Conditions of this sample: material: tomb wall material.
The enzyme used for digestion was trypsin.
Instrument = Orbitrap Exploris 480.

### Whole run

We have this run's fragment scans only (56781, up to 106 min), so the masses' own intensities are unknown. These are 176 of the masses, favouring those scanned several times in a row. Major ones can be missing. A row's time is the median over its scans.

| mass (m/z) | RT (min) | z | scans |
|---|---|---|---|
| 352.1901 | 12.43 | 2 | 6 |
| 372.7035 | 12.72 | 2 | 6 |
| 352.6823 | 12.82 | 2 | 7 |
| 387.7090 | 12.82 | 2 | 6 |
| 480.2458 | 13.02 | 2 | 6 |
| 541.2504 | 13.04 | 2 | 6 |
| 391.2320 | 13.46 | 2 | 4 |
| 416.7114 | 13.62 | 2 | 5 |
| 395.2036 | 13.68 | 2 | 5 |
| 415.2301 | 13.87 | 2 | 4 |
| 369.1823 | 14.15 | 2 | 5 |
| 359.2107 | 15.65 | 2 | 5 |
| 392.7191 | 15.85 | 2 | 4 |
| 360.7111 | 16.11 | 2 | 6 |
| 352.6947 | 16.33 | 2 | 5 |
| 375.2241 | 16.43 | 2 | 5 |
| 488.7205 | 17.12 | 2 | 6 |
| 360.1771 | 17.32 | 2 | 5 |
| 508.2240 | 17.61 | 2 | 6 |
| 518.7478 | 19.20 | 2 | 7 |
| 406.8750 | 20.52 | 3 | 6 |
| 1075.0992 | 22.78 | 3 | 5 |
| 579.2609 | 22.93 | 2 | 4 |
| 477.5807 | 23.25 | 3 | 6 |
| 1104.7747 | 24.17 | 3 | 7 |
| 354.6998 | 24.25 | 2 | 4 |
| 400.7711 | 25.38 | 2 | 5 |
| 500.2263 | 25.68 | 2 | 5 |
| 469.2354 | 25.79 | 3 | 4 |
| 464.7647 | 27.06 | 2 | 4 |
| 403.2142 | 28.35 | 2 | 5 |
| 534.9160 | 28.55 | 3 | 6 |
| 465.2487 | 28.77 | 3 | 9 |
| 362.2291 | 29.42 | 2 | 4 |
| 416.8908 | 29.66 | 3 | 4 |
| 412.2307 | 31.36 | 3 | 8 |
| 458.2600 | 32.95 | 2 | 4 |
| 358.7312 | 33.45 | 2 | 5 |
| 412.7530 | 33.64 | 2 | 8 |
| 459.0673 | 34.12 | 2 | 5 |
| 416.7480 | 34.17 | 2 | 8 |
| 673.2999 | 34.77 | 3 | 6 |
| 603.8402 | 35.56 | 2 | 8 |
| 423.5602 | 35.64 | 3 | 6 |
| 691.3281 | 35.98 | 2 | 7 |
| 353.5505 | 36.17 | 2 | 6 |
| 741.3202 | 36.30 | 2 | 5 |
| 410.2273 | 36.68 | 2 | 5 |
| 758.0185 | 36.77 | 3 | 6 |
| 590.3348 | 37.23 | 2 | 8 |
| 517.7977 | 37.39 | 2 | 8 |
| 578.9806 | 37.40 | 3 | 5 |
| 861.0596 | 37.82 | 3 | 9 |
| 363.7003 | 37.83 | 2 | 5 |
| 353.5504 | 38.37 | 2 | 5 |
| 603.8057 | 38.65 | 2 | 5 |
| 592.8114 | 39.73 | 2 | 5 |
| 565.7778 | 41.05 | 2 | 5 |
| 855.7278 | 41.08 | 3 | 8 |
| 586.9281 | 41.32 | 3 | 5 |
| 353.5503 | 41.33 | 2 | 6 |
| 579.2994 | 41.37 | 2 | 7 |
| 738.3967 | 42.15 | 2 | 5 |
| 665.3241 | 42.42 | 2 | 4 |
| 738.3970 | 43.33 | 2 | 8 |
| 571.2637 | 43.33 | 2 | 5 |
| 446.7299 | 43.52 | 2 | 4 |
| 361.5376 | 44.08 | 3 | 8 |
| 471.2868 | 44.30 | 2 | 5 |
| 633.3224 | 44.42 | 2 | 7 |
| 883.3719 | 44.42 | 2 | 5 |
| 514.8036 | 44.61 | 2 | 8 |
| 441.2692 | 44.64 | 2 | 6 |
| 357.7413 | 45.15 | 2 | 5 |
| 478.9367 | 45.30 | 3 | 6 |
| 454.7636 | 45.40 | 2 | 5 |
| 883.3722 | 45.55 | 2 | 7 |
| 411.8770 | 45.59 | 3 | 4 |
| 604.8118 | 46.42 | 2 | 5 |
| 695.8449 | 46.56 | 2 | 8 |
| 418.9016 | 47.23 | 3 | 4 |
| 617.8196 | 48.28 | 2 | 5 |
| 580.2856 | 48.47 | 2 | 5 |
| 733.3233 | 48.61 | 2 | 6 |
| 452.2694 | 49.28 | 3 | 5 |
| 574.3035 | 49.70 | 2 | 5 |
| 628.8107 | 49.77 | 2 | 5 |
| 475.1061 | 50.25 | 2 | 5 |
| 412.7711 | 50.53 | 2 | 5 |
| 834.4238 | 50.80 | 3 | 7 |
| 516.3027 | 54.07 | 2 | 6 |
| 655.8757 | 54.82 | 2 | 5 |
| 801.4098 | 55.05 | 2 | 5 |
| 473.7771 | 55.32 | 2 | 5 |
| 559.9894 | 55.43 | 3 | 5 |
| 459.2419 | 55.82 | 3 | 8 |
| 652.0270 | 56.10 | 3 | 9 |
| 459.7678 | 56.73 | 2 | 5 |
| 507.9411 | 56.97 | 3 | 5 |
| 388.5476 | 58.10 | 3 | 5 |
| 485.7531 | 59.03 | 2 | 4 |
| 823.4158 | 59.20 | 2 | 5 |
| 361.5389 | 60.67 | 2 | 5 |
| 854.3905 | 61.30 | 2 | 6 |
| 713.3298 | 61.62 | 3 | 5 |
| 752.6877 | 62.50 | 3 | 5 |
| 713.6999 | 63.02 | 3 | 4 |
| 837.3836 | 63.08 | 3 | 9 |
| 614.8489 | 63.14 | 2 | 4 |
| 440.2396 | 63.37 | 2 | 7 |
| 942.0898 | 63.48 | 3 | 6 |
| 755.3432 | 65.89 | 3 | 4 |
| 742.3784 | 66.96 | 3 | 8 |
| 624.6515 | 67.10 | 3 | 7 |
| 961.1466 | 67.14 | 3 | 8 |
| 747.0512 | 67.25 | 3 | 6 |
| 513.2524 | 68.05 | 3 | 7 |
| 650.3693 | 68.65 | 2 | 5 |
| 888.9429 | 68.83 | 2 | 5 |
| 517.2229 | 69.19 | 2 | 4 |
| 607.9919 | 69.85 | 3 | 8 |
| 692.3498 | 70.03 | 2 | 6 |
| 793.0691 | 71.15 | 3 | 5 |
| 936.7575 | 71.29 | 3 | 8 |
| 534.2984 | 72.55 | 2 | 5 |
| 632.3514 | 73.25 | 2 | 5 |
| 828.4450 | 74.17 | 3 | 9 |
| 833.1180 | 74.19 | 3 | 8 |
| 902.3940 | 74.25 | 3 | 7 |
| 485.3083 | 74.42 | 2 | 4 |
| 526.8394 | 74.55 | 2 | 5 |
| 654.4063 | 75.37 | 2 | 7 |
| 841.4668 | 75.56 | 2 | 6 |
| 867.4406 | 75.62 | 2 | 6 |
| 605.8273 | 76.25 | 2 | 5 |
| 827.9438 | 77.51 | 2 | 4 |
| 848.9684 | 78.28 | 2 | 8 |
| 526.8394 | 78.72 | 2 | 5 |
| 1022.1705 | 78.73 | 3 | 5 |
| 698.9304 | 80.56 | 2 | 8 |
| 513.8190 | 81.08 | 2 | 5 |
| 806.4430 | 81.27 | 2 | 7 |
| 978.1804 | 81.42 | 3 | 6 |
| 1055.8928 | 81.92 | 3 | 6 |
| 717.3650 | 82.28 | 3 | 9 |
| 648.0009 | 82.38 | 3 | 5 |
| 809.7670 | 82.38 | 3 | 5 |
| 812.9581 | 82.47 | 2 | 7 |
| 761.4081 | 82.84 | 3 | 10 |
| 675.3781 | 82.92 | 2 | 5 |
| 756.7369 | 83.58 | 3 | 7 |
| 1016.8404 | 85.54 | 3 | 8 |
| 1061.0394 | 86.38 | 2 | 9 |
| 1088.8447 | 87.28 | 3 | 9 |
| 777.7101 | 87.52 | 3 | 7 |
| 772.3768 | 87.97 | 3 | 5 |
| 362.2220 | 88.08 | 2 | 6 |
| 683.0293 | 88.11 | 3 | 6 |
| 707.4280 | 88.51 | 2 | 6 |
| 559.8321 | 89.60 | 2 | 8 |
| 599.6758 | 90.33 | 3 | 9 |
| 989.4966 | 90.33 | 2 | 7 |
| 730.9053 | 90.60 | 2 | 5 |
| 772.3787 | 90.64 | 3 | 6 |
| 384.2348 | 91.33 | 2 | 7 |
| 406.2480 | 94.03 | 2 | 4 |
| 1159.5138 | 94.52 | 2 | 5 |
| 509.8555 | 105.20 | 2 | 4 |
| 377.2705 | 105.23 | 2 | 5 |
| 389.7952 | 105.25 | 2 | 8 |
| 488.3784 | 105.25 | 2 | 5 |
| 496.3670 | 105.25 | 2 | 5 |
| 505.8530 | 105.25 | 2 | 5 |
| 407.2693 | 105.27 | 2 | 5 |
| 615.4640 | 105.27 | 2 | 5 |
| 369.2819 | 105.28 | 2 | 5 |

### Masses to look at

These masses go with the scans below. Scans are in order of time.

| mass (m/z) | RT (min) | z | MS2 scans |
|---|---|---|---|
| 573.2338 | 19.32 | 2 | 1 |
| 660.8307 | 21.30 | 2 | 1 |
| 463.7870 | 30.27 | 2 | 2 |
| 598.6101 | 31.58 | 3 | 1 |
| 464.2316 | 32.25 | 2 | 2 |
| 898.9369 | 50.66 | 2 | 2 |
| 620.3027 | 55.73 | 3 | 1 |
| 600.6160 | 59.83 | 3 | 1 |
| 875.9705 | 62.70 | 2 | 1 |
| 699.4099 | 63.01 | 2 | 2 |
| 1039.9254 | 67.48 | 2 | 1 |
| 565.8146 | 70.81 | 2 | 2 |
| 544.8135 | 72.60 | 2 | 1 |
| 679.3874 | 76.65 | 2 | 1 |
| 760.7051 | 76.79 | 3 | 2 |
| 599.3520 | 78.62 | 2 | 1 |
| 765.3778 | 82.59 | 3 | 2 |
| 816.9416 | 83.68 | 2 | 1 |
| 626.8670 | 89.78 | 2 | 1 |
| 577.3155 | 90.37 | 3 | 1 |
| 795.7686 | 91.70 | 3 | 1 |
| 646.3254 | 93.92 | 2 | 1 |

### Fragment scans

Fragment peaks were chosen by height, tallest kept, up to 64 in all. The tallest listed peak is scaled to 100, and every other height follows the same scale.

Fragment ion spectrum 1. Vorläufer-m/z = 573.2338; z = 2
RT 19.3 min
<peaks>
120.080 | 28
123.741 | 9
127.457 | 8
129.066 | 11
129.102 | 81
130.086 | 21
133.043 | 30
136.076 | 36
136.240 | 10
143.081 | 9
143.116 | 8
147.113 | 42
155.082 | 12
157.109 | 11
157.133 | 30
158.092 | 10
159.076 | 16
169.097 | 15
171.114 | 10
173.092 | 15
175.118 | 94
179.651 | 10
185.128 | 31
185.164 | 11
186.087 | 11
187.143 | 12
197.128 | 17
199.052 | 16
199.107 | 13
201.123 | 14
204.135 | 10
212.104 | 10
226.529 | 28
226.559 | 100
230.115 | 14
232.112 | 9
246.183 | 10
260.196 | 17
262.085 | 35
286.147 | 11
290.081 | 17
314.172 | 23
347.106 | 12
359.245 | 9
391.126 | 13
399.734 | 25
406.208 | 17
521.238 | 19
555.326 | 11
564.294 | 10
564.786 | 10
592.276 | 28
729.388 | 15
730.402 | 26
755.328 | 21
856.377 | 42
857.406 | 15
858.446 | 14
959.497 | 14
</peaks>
Proposed peptide: C(+57.02)ETYADC(+57.02)VK
Confidence in the match: very high, 99%
Competing matches: none
Peak annotations: y1-H2O at 129.102 | y1-NH3 at 130.086 | a1 at 133.043 | imm. Y at 136.076 | y1 at 147.113 | y2 at 246.183 | a2 at 262.085 | b2 at 290.081 | b3 at 391.126 | y3 at 406.208 | y4 at 521.238 | y5 at 592.276 | y6 at 755.328 | y7 at 856.377

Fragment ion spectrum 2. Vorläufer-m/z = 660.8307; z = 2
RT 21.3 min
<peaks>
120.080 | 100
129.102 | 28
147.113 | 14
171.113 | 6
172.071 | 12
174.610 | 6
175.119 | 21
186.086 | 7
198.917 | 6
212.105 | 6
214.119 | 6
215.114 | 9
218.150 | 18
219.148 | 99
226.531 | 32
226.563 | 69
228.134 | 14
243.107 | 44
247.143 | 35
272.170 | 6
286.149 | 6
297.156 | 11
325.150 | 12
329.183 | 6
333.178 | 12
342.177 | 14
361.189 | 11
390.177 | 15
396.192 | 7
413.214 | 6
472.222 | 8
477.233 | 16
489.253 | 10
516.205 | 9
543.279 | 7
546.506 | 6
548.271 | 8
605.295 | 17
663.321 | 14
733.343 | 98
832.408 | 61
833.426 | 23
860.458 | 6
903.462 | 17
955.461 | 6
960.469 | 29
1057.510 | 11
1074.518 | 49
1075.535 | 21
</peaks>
Proposed peptide: FVNGAVAGGAGSDAK
Confidence in the match: very high, 99%
Competing matches: none
Peak annotations: imm. F at 120.080 | y1-H2O at 129.102 | y1 at 147.113 | AV internal at 171.113 | NG internal at 172.071 | AGG internal at 186.086 | VN internal at 214.119 | y2 at 218.150 | a2 at 219.148 | GAV internal at 228.134 | NGA internal at 243.107 | b2 at 247.143 | y3 at 333.178 | VNGA internal at 342.177 | b3 at 361.189 | b5-NH3 at 472.222 | y5 at 477.233 | b5 at 489.253 | y6 at 548.271 | y7 at 605.295 | y9 at 733.343 | y10 at 832.408 | y11 at 903.462 | y12 at 960.469 | y13-NH3 at 1057.510 | y13 at 1074.518

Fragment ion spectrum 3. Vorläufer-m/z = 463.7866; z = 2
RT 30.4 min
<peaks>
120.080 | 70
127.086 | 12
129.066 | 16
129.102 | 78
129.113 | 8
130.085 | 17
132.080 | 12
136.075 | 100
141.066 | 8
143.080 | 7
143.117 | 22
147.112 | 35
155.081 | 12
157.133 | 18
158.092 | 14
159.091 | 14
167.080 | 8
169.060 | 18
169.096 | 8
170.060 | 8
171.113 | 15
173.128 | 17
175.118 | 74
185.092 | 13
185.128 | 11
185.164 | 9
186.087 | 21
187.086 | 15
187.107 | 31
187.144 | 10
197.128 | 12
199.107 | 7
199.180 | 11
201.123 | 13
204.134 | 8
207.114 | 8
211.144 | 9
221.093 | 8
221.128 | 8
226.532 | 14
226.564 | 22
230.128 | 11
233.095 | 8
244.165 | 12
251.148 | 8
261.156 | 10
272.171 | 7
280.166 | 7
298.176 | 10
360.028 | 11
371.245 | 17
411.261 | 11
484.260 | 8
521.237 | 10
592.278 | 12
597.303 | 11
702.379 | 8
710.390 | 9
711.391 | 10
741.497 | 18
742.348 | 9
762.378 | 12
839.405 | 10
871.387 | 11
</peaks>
Proposed peptide: not identified

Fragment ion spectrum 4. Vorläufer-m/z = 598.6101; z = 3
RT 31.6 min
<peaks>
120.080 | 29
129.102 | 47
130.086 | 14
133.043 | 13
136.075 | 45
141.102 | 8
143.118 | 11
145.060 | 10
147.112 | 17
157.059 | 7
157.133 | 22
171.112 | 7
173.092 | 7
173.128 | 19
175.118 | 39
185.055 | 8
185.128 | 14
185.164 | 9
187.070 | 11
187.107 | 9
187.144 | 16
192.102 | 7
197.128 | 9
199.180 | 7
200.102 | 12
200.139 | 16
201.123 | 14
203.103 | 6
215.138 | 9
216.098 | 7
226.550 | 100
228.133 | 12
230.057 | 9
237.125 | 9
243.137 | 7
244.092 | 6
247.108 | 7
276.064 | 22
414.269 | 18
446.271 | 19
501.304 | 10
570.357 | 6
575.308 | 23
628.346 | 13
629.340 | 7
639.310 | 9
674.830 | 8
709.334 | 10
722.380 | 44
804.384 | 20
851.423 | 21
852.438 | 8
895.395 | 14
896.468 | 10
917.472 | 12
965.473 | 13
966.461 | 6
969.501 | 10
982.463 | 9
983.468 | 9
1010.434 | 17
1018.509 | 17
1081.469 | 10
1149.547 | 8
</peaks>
Proposed peptide: C(+57.02)DVAAGAMTINEEREK
Confidence in the match: high, 90%
Competing matches: none
Peak annotations: y1-H2O at 129.102 | y1-NH3 at 130.086 | a1 at 133.043 | y1 at 147.112 | b2 at 276.064 | y11^2+ at 639.310 | y12^2+ at 674.830 | y6 at 804.384 | y7 at 917.472 | y8 at 1018.509 | y9 at 1149.547

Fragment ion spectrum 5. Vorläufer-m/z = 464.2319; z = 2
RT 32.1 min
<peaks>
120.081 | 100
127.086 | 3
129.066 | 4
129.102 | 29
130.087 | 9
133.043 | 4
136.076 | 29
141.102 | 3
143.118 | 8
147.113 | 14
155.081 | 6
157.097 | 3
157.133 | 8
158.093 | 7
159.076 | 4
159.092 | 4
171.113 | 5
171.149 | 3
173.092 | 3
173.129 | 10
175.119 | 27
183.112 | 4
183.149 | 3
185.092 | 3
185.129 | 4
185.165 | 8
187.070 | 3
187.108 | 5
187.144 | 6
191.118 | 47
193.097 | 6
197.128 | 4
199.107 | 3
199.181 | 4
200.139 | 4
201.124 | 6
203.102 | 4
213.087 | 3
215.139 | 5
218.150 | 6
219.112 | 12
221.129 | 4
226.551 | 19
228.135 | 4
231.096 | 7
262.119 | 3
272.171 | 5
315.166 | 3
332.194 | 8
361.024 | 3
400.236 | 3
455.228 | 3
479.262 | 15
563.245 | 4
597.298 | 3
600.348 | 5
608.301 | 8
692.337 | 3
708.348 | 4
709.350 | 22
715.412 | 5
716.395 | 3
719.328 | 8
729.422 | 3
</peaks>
Proposed peptide: AFTEFNAK
Confidence in the match: very high, 99%
Competing matches: none
Peak annotations: imm. F at 120.081 | y1-H2O at 129.102 | y1-NH3 at 130.087 | y1 at 147.113 | a2 at 191.118 | y2-H2O at 200.139 | y2-NH3 at 201.124 | TE-CO internal at 203.102 | TE-H2O internal at 213.087 | y2 at 218.150 | b2 at 219.112 | TE internal at 231.096 | FN internal at 262.119 | y3-NH3 at 315.166 | y3 at 332.194 | p-H2O^2+ at 455.228 | y4 at 479.262 | y5 at 608.301 | y6 at 709.350

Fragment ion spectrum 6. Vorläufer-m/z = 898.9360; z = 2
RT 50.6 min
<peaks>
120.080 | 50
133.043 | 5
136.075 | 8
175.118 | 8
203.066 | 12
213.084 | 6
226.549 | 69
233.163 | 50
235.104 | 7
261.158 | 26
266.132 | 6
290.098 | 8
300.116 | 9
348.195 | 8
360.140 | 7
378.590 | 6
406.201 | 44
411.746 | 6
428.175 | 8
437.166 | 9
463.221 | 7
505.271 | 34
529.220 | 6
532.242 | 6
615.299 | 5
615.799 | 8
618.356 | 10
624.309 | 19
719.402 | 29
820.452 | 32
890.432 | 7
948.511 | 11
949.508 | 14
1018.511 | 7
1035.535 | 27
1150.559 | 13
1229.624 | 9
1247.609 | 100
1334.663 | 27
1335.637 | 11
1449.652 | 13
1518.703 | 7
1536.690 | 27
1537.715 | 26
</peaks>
Proposed peptide: LFSDSPDSQTTIVSGSR
Confidence in the match: very high, 99%
Competing matches: none
Peak annotations: imm. F at 120.080 | y1 at 175.118 | SD internal at 203.066 | PD internal at 213.084 | a2 at 233.163 | b2 at 261.158 | SDS internal at 290.098 | DSP internal at 300.116 | b3 at 348.195 | y4 at 406.201 | PDSQ internal at 428.175 | FSDS internal at 437.166 | b4 at 463.221 | y5 at 505.271 | PDSQT internal at 529.220 | b5-H2O at 532.242 | y12-H2O^2+ at 615.299 | y12-NH3^2+ at 615.799 | y6 at 618.356 | y12^2+ at 624.309 | y7 at 719.402 | y8 at 820.452 | p-NH3^2+ at 890.432 | y9 at 948.511 | y10-NH3 at 1018.511 | y10 at 1035.535 | y11 at 1150.559 | y12-H2O at 1229.624 | y12 at 1247.609 | y13 at 1334.663 | b15-NH3 at 1518.703 | y15 at 1536.690

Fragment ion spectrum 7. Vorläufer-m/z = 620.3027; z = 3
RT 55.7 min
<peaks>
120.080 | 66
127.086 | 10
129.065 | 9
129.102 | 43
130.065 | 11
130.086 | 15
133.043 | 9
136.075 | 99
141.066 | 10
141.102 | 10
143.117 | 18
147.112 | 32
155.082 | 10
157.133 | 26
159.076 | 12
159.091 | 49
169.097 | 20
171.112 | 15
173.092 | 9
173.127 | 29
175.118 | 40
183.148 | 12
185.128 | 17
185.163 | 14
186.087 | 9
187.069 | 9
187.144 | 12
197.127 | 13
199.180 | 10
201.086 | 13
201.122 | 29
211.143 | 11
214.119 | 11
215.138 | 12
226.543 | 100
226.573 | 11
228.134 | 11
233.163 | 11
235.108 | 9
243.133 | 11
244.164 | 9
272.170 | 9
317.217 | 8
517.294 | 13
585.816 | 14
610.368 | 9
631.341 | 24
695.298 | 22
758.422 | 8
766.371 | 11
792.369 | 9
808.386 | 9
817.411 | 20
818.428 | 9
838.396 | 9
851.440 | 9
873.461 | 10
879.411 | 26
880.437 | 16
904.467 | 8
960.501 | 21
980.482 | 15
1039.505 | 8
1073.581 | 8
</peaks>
Proposed peptide: unassigned

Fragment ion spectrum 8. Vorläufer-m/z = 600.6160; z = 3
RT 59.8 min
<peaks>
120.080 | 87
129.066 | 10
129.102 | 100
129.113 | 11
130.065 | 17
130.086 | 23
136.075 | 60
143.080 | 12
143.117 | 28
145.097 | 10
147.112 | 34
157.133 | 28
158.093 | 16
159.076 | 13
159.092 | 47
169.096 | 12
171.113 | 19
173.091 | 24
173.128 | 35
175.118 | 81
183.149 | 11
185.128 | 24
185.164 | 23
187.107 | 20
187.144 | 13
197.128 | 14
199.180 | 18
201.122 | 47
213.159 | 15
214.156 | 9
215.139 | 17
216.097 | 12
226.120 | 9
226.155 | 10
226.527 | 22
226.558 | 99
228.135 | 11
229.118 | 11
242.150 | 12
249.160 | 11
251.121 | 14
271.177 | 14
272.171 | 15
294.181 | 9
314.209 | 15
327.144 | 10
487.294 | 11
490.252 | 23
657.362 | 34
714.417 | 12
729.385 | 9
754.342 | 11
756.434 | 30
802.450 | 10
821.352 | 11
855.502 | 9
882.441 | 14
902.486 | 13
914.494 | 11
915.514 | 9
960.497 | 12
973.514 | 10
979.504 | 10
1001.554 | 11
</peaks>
Proposed peptide: KDWFEDPKEMEAFK
Confidence in the match: high, 90%
Competing matches: none
Peak annotations: imm. F at 120.080 | y1-H2O at 129.102 | y1-NH3 at 130.086 | y1 at 147.112 | imm. W at 159.092 | b2-H2O at 226.120 | y2 at 294.181 | y8^2+ at 490.252 | y6 at 754.342 | b6 at 821.352 | y7 at 882.441 | y8 at 979.504

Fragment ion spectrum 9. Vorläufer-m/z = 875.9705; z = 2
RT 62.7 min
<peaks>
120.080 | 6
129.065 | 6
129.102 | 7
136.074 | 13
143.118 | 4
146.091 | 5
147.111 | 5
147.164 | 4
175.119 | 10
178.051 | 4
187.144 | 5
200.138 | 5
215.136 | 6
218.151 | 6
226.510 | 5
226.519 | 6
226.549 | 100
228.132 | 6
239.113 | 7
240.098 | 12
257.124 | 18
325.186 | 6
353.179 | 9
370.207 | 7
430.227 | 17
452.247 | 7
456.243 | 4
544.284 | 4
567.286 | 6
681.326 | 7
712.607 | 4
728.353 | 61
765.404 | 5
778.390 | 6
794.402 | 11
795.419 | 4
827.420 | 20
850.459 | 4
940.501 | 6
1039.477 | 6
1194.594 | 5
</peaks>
Proposed peptide: QQIVDNLIVPSNPDAK
Confidence in the match: very high, 99%
Competing matches: none
Peak annotations: y1-H2O at 129.102 | y1 at 147.111 | y2-H2O at 200.138 | y2 at 218.151 | NL internal at 228.132 | b2-H2O at 239.113 | b2-NH3 at 240.098 | b2 at 257.124 | b3-NH3 at 353.179 | b3 at 370.207 | y4 at 430.227 | b4-NH3 at 452.247 | QIVD internal at 456.243 | b6-NH3 at 681.326 | y7 at 728.353 | b7-NH3 at 794.402 | y8 at 827.420 | y9 at 940.501

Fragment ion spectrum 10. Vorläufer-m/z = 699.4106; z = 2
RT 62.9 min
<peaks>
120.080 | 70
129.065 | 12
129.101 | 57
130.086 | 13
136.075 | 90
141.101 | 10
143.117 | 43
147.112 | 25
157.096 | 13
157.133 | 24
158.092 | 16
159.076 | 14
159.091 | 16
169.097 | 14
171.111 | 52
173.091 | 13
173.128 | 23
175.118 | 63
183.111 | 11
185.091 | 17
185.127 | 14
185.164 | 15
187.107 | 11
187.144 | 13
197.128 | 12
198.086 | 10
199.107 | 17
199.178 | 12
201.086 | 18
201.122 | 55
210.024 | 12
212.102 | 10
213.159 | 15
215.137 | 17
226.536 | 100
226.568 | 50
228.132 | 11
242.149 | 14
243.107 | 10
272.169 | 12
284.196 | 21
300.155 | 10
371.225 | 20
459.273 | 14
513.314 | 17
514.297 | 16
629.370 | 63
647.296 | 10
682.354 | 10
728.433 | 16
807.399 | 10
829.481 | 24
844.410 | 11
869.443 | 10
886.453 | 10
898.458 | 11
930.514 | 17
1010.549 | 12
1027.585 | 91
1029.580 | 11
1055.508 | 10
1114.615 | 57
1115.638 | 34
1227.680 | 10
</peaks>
Proposed peptide: GIISPTTVGIAAAAR
Confidence in the match: very high, 99%
Competing matches: none
Peak annotations: a2 at 143.117 | y1-NH3 at 158.092 | b2 at 171.111 | y1 at 175.118 | GIA internal at 242.149 | b3 at 284.196 | PTT internal at 300.155 | b4 at 371.225 | y5 at 459.273 | y11^2+ at 514.297 | y7 at 629.370 | y8 at 728.433 | y9 at 829.481 | y10 at 930.514 | y11-NH3 at 1010.549 | y11 at 1027.585 | y12 at 1114.615 | y13 at 1227.680

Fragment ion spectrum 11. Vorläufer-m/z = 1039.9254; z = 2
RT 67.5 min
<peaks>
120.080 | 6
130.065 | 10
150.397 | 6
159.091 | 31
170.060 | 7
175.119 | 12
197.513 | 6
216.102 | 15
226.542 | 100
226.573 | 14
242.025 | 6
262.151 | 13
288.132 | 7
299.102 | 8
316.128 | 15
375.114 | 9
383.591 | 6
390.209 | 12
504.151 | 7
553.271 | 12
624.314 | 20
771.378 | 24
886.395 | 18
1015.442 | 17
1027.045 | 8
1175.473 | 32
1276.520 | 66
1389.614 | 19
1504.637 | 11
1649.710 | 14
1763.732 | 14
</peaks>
Proposed peptide: WEDGSDITC(+57.02)EDFAYGASR
Confidence in the match: very high, 99%
Competing matches: none
Peak annotations: imm. F at 120.080 | imm. W at 159.091 | y1 at 175.119 | y2 at 262.151 | a2 at 288.132 | b2 at 316.128 | DGSD internal at 375.114 | y4 at 390.209 | y5 at 553.271 | y6 at 624.314 | y7 at 771.378 | y8 at 886.395 | y9 at 1015.442 | y10 at 1175.473 | y11 at 1276.520 | y12 at 1389.614 | y13 at 1504.637 | y16 at 1763.732

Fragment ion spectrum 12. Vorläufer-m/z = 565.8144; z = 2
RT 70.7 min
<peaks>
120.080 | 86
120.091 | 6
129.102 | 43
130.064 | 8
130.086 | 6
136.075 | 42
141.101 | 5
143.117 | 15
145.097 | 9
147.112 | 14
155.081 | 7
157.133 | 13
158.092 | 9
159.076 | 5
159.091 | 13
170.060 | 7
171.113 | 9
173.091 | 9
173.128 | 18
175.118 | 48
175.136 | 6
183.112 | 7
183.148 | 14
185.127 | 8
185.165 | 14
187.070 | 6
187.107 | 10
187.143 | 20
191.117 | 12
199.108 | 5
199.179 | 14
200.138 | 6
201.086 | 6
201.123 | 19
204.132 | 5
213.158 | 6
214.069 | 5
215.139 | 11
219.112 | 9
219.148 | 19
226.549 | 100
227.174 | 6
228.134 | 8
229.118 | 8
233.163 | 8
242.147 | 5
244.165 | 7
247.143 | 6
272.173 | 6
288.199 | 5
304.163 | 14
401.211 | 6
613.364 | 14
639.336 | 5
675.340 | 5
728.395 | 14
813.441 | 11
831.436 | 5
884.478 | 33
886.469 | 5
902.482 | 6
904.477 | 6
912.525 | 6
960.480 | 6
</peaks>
Proposed peptide: VFGVDLVPER
Confidence in the match: very high, 98%
Competing matches: none
Peak annotations: imm. F at 120.080 | y1-NH3 at 158.092 | y1 at 175.118 | a2 at 219.148 | b2 at 247.143 | b3 at 304.163 | y3 at 401.211 | y5 at 613.364 | y6 at 728.395 | y8 at 884.478

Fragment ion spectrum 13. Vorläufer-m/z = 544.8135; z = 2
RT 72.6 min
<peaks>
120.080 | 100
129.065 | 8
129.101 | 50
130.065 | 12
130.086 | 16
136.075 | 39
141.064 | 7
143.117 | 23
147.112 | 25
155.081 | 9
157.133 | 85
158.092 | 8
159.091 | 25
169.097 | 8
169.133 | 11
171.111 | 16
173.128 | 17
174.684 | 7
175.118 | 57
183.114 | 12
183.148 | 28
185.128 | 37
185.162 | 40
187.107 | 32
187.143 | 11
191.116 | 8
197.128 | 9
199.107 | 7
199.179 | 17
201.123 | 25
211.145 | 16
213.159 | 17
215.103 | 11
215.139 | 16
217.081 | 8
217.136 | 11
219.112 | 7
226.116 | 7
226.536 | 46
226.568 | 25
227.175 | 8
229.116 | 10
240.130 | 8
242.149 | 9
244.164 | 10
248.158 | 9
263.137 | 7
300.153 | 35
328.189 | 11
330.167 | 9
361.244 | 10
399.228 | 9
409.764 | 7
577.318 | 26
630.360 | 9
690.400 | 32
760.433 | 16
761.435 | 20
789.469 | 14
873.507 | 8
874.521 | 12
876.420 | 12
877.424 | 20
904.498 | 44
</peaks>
Proposed peptide: ALDVLTDLTK
Confidence in the match: very high, 99%
Competing matches: none
Peak annotations: y1-H2O at 129.101 | y1-NH3 at 130.086 | y1 at 147.112 | a2 at 157.133 | b2 at 185.128 | y2 at 248.158 | b3 at 300.153 | LTD internal at 330.167 | y3 at 361.244 | b4 at 399.228 | y5 at 577.318 | y6 at 690.400 | y7 at 789.469 | y8 at 904.498

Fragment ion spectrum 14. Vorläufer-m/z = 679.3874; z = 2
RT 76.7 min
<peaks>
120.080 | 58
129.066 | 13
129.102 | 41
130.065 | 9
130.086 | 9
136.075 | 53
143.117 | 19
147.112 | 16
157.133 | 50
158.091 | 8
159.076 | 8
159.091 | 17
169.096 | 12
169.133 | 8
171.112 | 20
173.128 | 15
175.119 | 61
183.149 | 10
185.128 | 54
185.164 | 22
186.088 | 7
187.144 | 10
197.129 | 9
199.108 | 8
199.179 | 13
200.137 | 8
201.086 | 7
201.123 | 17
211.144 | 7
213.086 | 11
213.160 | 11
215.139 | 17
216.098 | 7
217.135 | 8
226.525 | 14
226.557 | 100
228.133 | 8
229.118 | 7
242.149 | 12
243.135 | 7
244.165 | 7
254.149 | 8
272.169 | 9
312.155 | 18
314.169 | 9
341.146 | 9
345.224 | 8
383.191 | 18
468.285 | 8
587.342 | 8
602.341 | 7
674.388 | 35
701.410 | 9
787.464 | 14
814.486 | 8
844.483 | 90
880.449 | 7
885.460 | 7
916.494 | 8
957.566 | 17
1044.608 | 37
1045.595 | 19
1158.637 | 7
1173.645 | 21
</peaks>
Proposed peptide: ALESLGISLEAVR
Confidence in the match: very high, 99%
Competing matches: none
Peak annotations: a2 at 157.133 | y1-NH3 at 158.091 | y1 at 175.119 | b2 at 185.128 | b3 at 314.169 | y3 at 345.224 | b4-H2O at 383.191 | y5 at 587.342 | y6 at 674.388 | y7 at 787.464 | y8 at 844.483 | y9 at 957.566 | y10 at 1044.608 | y11 at 1173.645

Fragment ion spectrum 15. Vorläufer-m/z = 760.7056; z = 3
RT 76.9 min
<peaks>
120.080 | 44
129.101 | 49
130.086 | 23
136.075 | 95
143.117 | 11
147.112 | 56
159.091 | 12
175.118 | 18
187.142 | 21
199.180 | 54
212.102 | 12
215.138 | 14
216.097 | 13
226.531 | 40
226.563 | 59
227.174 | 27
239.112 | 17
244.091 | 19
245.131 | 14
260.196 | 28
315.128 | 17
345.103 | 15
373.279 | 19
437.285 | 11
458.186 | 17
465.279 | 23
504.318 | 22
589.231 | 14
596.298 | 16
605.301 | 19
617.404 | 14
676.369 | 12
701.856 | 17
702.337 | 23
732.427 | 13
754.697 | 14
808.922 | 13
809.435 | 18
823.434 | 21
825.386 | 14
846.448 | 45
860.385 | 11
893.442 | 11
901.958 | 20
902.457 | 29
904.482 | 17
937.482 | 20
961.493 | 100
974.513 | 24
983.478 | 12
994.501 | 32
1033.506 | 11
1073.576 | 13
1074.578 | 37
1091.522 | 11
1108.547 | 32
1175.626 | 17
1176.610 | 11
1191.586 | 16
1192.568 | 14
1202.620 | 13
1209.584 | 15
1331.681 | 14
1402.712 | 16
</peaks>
Proposed peptide: QDAYGETLAEEVKANLEGAGSK
Confidence in the match: very high, 99%
Competing matches: none
Peak annotations: y1-H2O at 129.101 | y1-NH3 at 130.086 | imm. Y at 136.075 | y1 at 147.112 | a2 at 216.097 | b2 at 244.091 | b3 at 315.128 | y14^2+ at 701.856 | p-H2O^3+ at 754.697 | y16^2+ at 808.922 | y9 at 846.448 | b8-H2O at 860.385 | y18-NH3^2+ at 893.442 | y18^2+ at 901.958 | y18^2+ isotope at 902.457 | y10 at 974.513 | y19^2+ at 983.478 | y11 at 1073.576 | y12 at 1202.620 | y13 at 1331.681 | y14 at 1402.712

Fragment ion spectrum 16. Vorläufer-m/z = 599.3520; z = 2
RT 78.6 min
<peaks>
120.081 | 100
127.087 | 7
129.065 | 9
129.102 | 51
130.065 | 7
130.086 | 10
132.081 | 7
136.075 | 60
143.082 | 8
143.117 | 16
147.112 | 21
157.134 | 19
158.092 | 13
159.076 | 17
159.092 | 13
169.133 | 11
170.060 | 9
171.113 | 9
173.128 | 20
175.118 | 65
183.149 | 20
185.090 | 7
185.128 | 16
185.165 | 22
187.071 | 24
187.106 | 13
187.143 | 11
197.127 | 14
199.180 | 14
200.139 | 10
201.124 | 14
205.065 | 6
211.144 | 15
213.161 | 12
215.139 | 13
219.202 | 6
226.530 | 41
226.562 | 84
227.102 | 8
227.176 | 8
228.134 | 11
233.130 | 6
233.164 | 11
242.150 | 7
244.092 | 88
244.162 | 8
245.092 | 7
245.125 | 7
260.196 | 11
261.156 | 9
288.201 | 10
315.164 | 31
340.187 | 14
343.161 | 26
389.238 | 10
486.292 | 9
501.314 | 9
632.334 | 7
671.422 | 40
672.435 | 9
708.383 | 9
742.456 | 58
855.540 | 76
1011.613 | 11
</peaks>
Proposed peptide: DAGVIAGLNVLR
Confidence in the match: very high, 98%
Competing matches: none
Peak annotations: y1-NH3 at 158.092 | a2 at 159.076 | y1 at 175.118 | b2 at 187.071 | AGV internal at 228.134 | IAG internal at 242.150 | b3 at 244.092 | y2 at 288.201 | a4 at 315.164 | b4 at 343.161 | y4 at 501.314 | y6 at 671.422 | y7 at 742.456 | y8 at 855.540

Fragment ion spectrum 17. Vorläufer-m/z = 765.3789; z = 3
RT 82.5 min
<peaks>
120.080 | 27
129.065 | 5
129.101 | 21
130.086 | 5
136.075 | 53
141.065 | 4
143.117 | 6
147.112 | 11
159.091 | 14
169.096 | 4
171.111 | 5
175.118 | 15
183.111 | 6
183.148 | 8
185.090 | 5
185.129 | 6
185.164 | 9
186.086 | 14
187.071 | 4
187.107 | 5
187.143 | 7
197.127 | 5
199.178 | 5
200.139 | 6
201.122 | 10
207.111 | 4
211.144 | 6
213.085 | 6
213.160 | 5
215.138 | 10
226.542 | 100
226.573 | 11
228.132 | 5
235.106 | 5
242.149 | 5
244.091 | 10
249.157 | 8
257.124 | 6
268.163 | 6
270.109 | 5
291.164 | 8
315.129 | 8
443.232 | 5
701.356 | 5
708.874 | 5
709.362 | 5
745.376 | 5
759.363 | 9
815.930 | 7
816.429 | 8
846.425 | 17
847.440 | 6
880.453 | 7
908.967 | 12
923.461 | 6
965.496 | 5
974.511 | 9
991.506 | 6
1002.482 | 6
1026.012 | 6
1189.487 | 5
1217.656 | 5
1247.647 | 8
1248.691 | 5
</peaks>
Proposed peptide: QDAYGETLAE(+14.02)EVKANLEGAGSK
Confidence in the match: very low, 20%
Competing matches: QDAYGETLAEE(+14.02)VKANLEGAGSK - very low, 20%; another sequence or form - low, 60%
The peaks do not settle the modification site.
Peak annotations (best match): y1-H2O at 129.101 | y1-NH3 at 130.086 | imm. Y at 136.075 | y1 at 147.112 | GAG internal at 186.086 | b2 at 244.091 | y3 at 291.164 | b3 at 315.129 | y14^2+ at 708.874 | p-H2O^3+ at 759.363 | y16^2+ at 815.930 | y16^2+ isotope at 816.429 | y9 at 846.425 | y17^2+ at 880.453 | y18^2+ at 908.967 | y10 at 974.511 | b19^2+ at 1002.482 | y20^2+ at 1026.012

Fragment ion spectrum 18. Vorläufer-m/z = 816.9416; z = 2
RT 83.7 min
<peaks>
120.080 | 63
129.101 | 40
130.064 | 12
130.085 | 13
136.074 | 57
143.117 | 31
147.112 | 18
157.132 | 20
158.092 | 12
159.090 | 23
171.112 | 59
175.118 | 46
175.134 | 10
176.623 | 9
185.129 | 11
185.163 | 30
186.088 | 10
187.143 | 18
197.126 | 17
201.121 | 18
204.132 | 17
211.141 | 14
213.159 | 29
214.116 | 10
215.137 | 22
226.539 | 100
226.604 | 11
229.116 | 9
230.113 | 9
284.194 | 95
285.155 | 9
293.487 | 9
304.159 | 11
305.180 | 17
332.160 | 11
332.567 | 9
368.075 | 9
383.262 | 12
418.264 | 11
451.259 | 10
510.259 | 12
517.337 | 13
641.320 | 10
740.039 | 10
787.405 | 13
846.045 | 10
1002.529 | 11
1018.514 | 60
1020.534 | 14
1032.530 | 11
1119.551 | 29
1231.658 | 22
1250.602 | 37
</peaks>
Proposed peptide: GILVMTPDSAMVLTGK
Confidence in the match: very high, 99%
Competing matches: none
Peak annotations: y1-H2O at 129.101 | y1-NH3 at 130.085 | a2 at 143.117 | y1 at 147.112 | b2 at 171.112 | y2 at 204.132 | b3 at 284.194 | y3 at 305.180 | VMT internal at 332.160 | b4 at 383.262 | y4 at 418.264 | y5 at 517.337 | y10 at 1018.514 | y11 at 1119.551 | y12 at 1250.602

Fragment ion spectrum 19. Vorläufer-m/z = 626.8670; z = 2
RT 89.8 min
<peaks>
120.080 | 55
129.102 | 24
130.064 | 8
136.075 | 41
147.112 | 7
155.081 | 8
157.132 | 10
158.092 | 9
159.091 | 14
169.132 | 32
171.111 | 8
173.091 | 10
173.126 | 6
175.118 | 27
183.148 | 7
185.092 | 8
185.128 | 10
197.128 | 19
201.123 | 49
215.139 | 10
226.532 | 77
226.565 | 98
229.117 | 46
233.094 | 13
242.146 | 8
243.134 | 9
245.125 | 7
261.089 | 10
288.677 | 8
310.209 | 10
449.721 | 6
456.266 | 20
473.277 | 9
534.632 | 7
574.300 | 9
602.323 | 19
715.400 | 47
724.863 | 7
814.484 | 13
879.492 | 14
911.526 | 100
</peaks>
Proposed peptide: DLLPVLEQVAR
Confidence in the match: low, 50%
Competing matches: DLIPVLEQVAR - low, 50%
These differ only by I and L, which have the same mass.
Peak annotations (best match): y1-NH3 at 158.092 | y1 at 175.118 | a2 at 201.123 | b2 at 229.117 | LPV internal at 310.209 | y8^2+ at 456.266 | y4 at 473.277 | y5 at 602.323 | y6 at 715.400 | y8 at 911.526

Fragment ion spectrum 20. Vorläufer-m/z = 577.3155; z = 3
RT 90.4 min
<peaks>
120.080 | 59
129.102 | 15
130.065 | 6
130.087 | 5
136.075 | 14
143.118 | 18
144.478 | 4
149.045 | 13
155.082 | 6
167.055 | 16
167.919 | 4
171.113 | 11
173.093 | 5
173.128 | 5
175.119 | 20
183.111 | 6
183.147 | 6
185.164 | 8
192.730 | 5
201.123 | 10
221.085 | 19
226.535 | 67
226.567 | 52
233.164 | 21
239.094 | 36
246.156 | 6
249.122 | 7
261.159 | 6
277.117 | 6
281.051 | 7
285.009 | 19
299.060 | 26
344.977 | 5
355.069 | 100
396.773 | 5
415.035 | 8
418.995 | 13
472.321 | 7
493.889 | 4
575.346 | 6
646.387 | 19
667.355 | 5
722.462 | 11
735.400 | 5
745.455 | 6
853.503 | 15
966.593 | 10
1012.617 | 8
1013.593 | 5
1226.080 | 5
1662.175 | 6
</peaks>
Proposed peptide: IFEGSTEIMHLLIAR
Confidence in the match: very high, 99%
Competing matches: none
Peak annotations: imm. F at 120.080 | y1 at 175.119 | a2 at 233.164 | y2 at 246.156 | b2 at 261.159 | y4 at 472.321 | y6 at 722.462 | y13^2+ at 735.400 | y7 at 853.503 | y8 at 966.593

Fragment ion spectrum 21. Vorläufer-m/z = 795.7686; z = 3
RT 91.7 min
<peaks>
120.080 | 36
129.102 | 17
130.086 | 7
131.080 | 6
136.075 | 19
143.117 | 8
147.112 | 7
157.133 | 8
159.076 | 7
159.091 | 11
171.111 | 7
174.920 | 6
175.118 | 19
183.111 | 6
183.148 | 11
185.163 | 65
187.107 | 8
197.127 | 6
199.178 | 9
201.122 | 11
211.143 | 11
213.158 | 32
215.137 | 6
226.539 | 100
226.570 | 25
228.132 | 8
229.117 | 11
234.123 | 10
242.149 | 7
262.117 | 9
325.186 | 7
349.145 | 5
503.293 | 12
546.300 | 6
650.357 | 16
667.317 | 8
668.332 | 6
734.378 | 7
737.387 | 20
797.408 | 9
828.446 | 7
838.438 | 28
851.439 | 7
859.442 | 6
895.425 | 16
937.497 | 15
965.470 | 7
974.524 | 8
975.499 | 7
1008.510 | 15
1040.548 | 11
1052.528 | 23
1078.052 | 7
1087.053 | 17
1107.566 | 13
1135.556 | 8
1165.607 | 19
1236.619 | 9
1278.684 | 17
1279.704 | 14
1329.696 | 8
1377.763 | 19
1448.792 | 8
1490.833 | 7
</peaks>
Proposed peptide: LVTGGTDNHLVLLDVTSFGLTGR
Confidence in the match: moderate, 80%
Competing matches: LVTGGTDNHIVLLDVTSFGLTGR - very low, 10%
These differ only by I and L, which have the same mass.
Peak annotations (best match): imm. F at 120.080 | TG-CO internal at 131.080 | GL-CO internal at 143.117 | TG internal at 159.076 | GL internal at 171.111 | y1 at 175.118 | VT-H2O internal at 183.111 | a2 at 185.163 | LT-H2O internal at 197.127 | VT internal at 201.122 | b2 at 213.158 | LT internal at 215.137 | LD internal at 229.117 | y5 at 503.293 | y6 at 650.357 | y7 at 737.387 | y8 at 838.438 | b17-H2O^2+ at 859.442 | b9 at 895.425 | y9 at 937.497 | b10 at 1008.510 | y10 at 1052.528 | y21-H2O^2+ at 1078.052 | y21^2+ at 1087.053 | b11 at 1107.566 | y11 at 1165.607 | y12 at 1278.684 | y13 at 1377.763 | b14 at 1448.792 | y14 at 1490.833

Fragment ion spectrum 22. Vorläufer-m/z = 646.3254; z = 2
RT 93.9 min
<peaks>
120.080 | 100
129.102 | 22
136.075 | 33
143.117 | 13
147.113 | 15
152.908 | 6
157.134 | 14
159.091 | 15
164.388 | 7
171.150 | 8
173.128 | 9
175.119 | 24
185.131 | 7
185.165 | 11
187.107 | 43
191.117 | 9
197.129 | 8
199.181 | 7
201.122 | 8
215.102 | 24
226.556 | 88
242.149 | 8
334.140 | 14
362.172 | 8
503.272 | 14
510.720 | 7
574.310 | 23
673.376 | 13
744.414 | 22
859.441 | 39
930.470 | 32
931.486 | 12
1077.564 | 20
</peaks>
Proposed peptide: DVFADAVAWAAR
Confidence in the match: very high, 99%
Competing matches: none
Peak annotations: imm. F at 120.080 | imm. W at 159.091 | y1 at 175.119 | a2 at 187.107 | b2 at 215.102 | AVA internal at 242.149 | FAD internal at 334.140 | b3 at 362.172 | y4 at 503.272 | y5 at 574.310 | y6 at 673.376 | y7 at 744.414 | y8 at 859.441 | y9 at 930.470

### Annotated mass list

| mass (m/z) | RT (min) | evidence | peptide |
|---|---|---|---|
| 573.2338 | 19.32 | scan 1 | C(+57.02)ETYADC(+57.02)VK |
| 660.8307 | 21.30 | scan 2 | FVNGAVAGGAGSDAK |
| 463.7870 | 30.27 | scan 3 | not assigned |
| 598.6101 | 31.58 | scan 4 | C(+57.02)DVAAGAMTINEEREK |
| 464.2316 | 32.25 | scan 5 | AFTEFNAK |
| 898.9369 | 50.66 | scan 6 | LFSDSPDSQTTIVSGSR |
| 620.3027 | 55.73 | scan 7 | not assigned |
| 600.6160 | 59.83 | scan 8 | KDWFEDPKEMEAFK |
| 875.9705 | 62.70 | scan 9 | QQIVDNLIVPSNPDAK |
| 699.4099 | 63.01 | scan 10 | GIISPTTVGIAAAAR |
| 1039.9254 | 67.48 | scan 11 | WEDGSDITC(+57.02)EDFAYGASR |
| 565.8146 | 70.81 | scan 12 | VFGVDLVPER |
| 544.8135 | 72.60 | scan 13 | ALDVLTDLTK |
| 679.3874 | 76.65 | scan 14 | ALESLGISLEAVR |
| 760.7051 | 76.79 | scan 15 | QDAYGETLAEEVKANLEGAGSK |
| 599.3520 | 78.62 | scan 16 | DAGVIAGLNVLR |
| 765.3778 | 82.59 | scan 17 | QDAYGETLAE(+14.02)EVKANLEGAGSK (only a guess) |
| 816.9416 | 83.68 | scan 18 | GILVMTPDSAMVLTGK |
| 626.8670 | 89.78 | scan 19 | DLLPVLEQVAR (I or L uncertain) |
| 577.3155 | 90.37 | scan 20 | IFEGSTEIMHLLIAR |
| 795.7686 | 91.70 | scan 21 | LVTGGTDNHLVLLDVTSFGLTGR (I or L uncertain) |
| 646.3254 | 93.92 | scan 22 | DVFADAVAWAAR |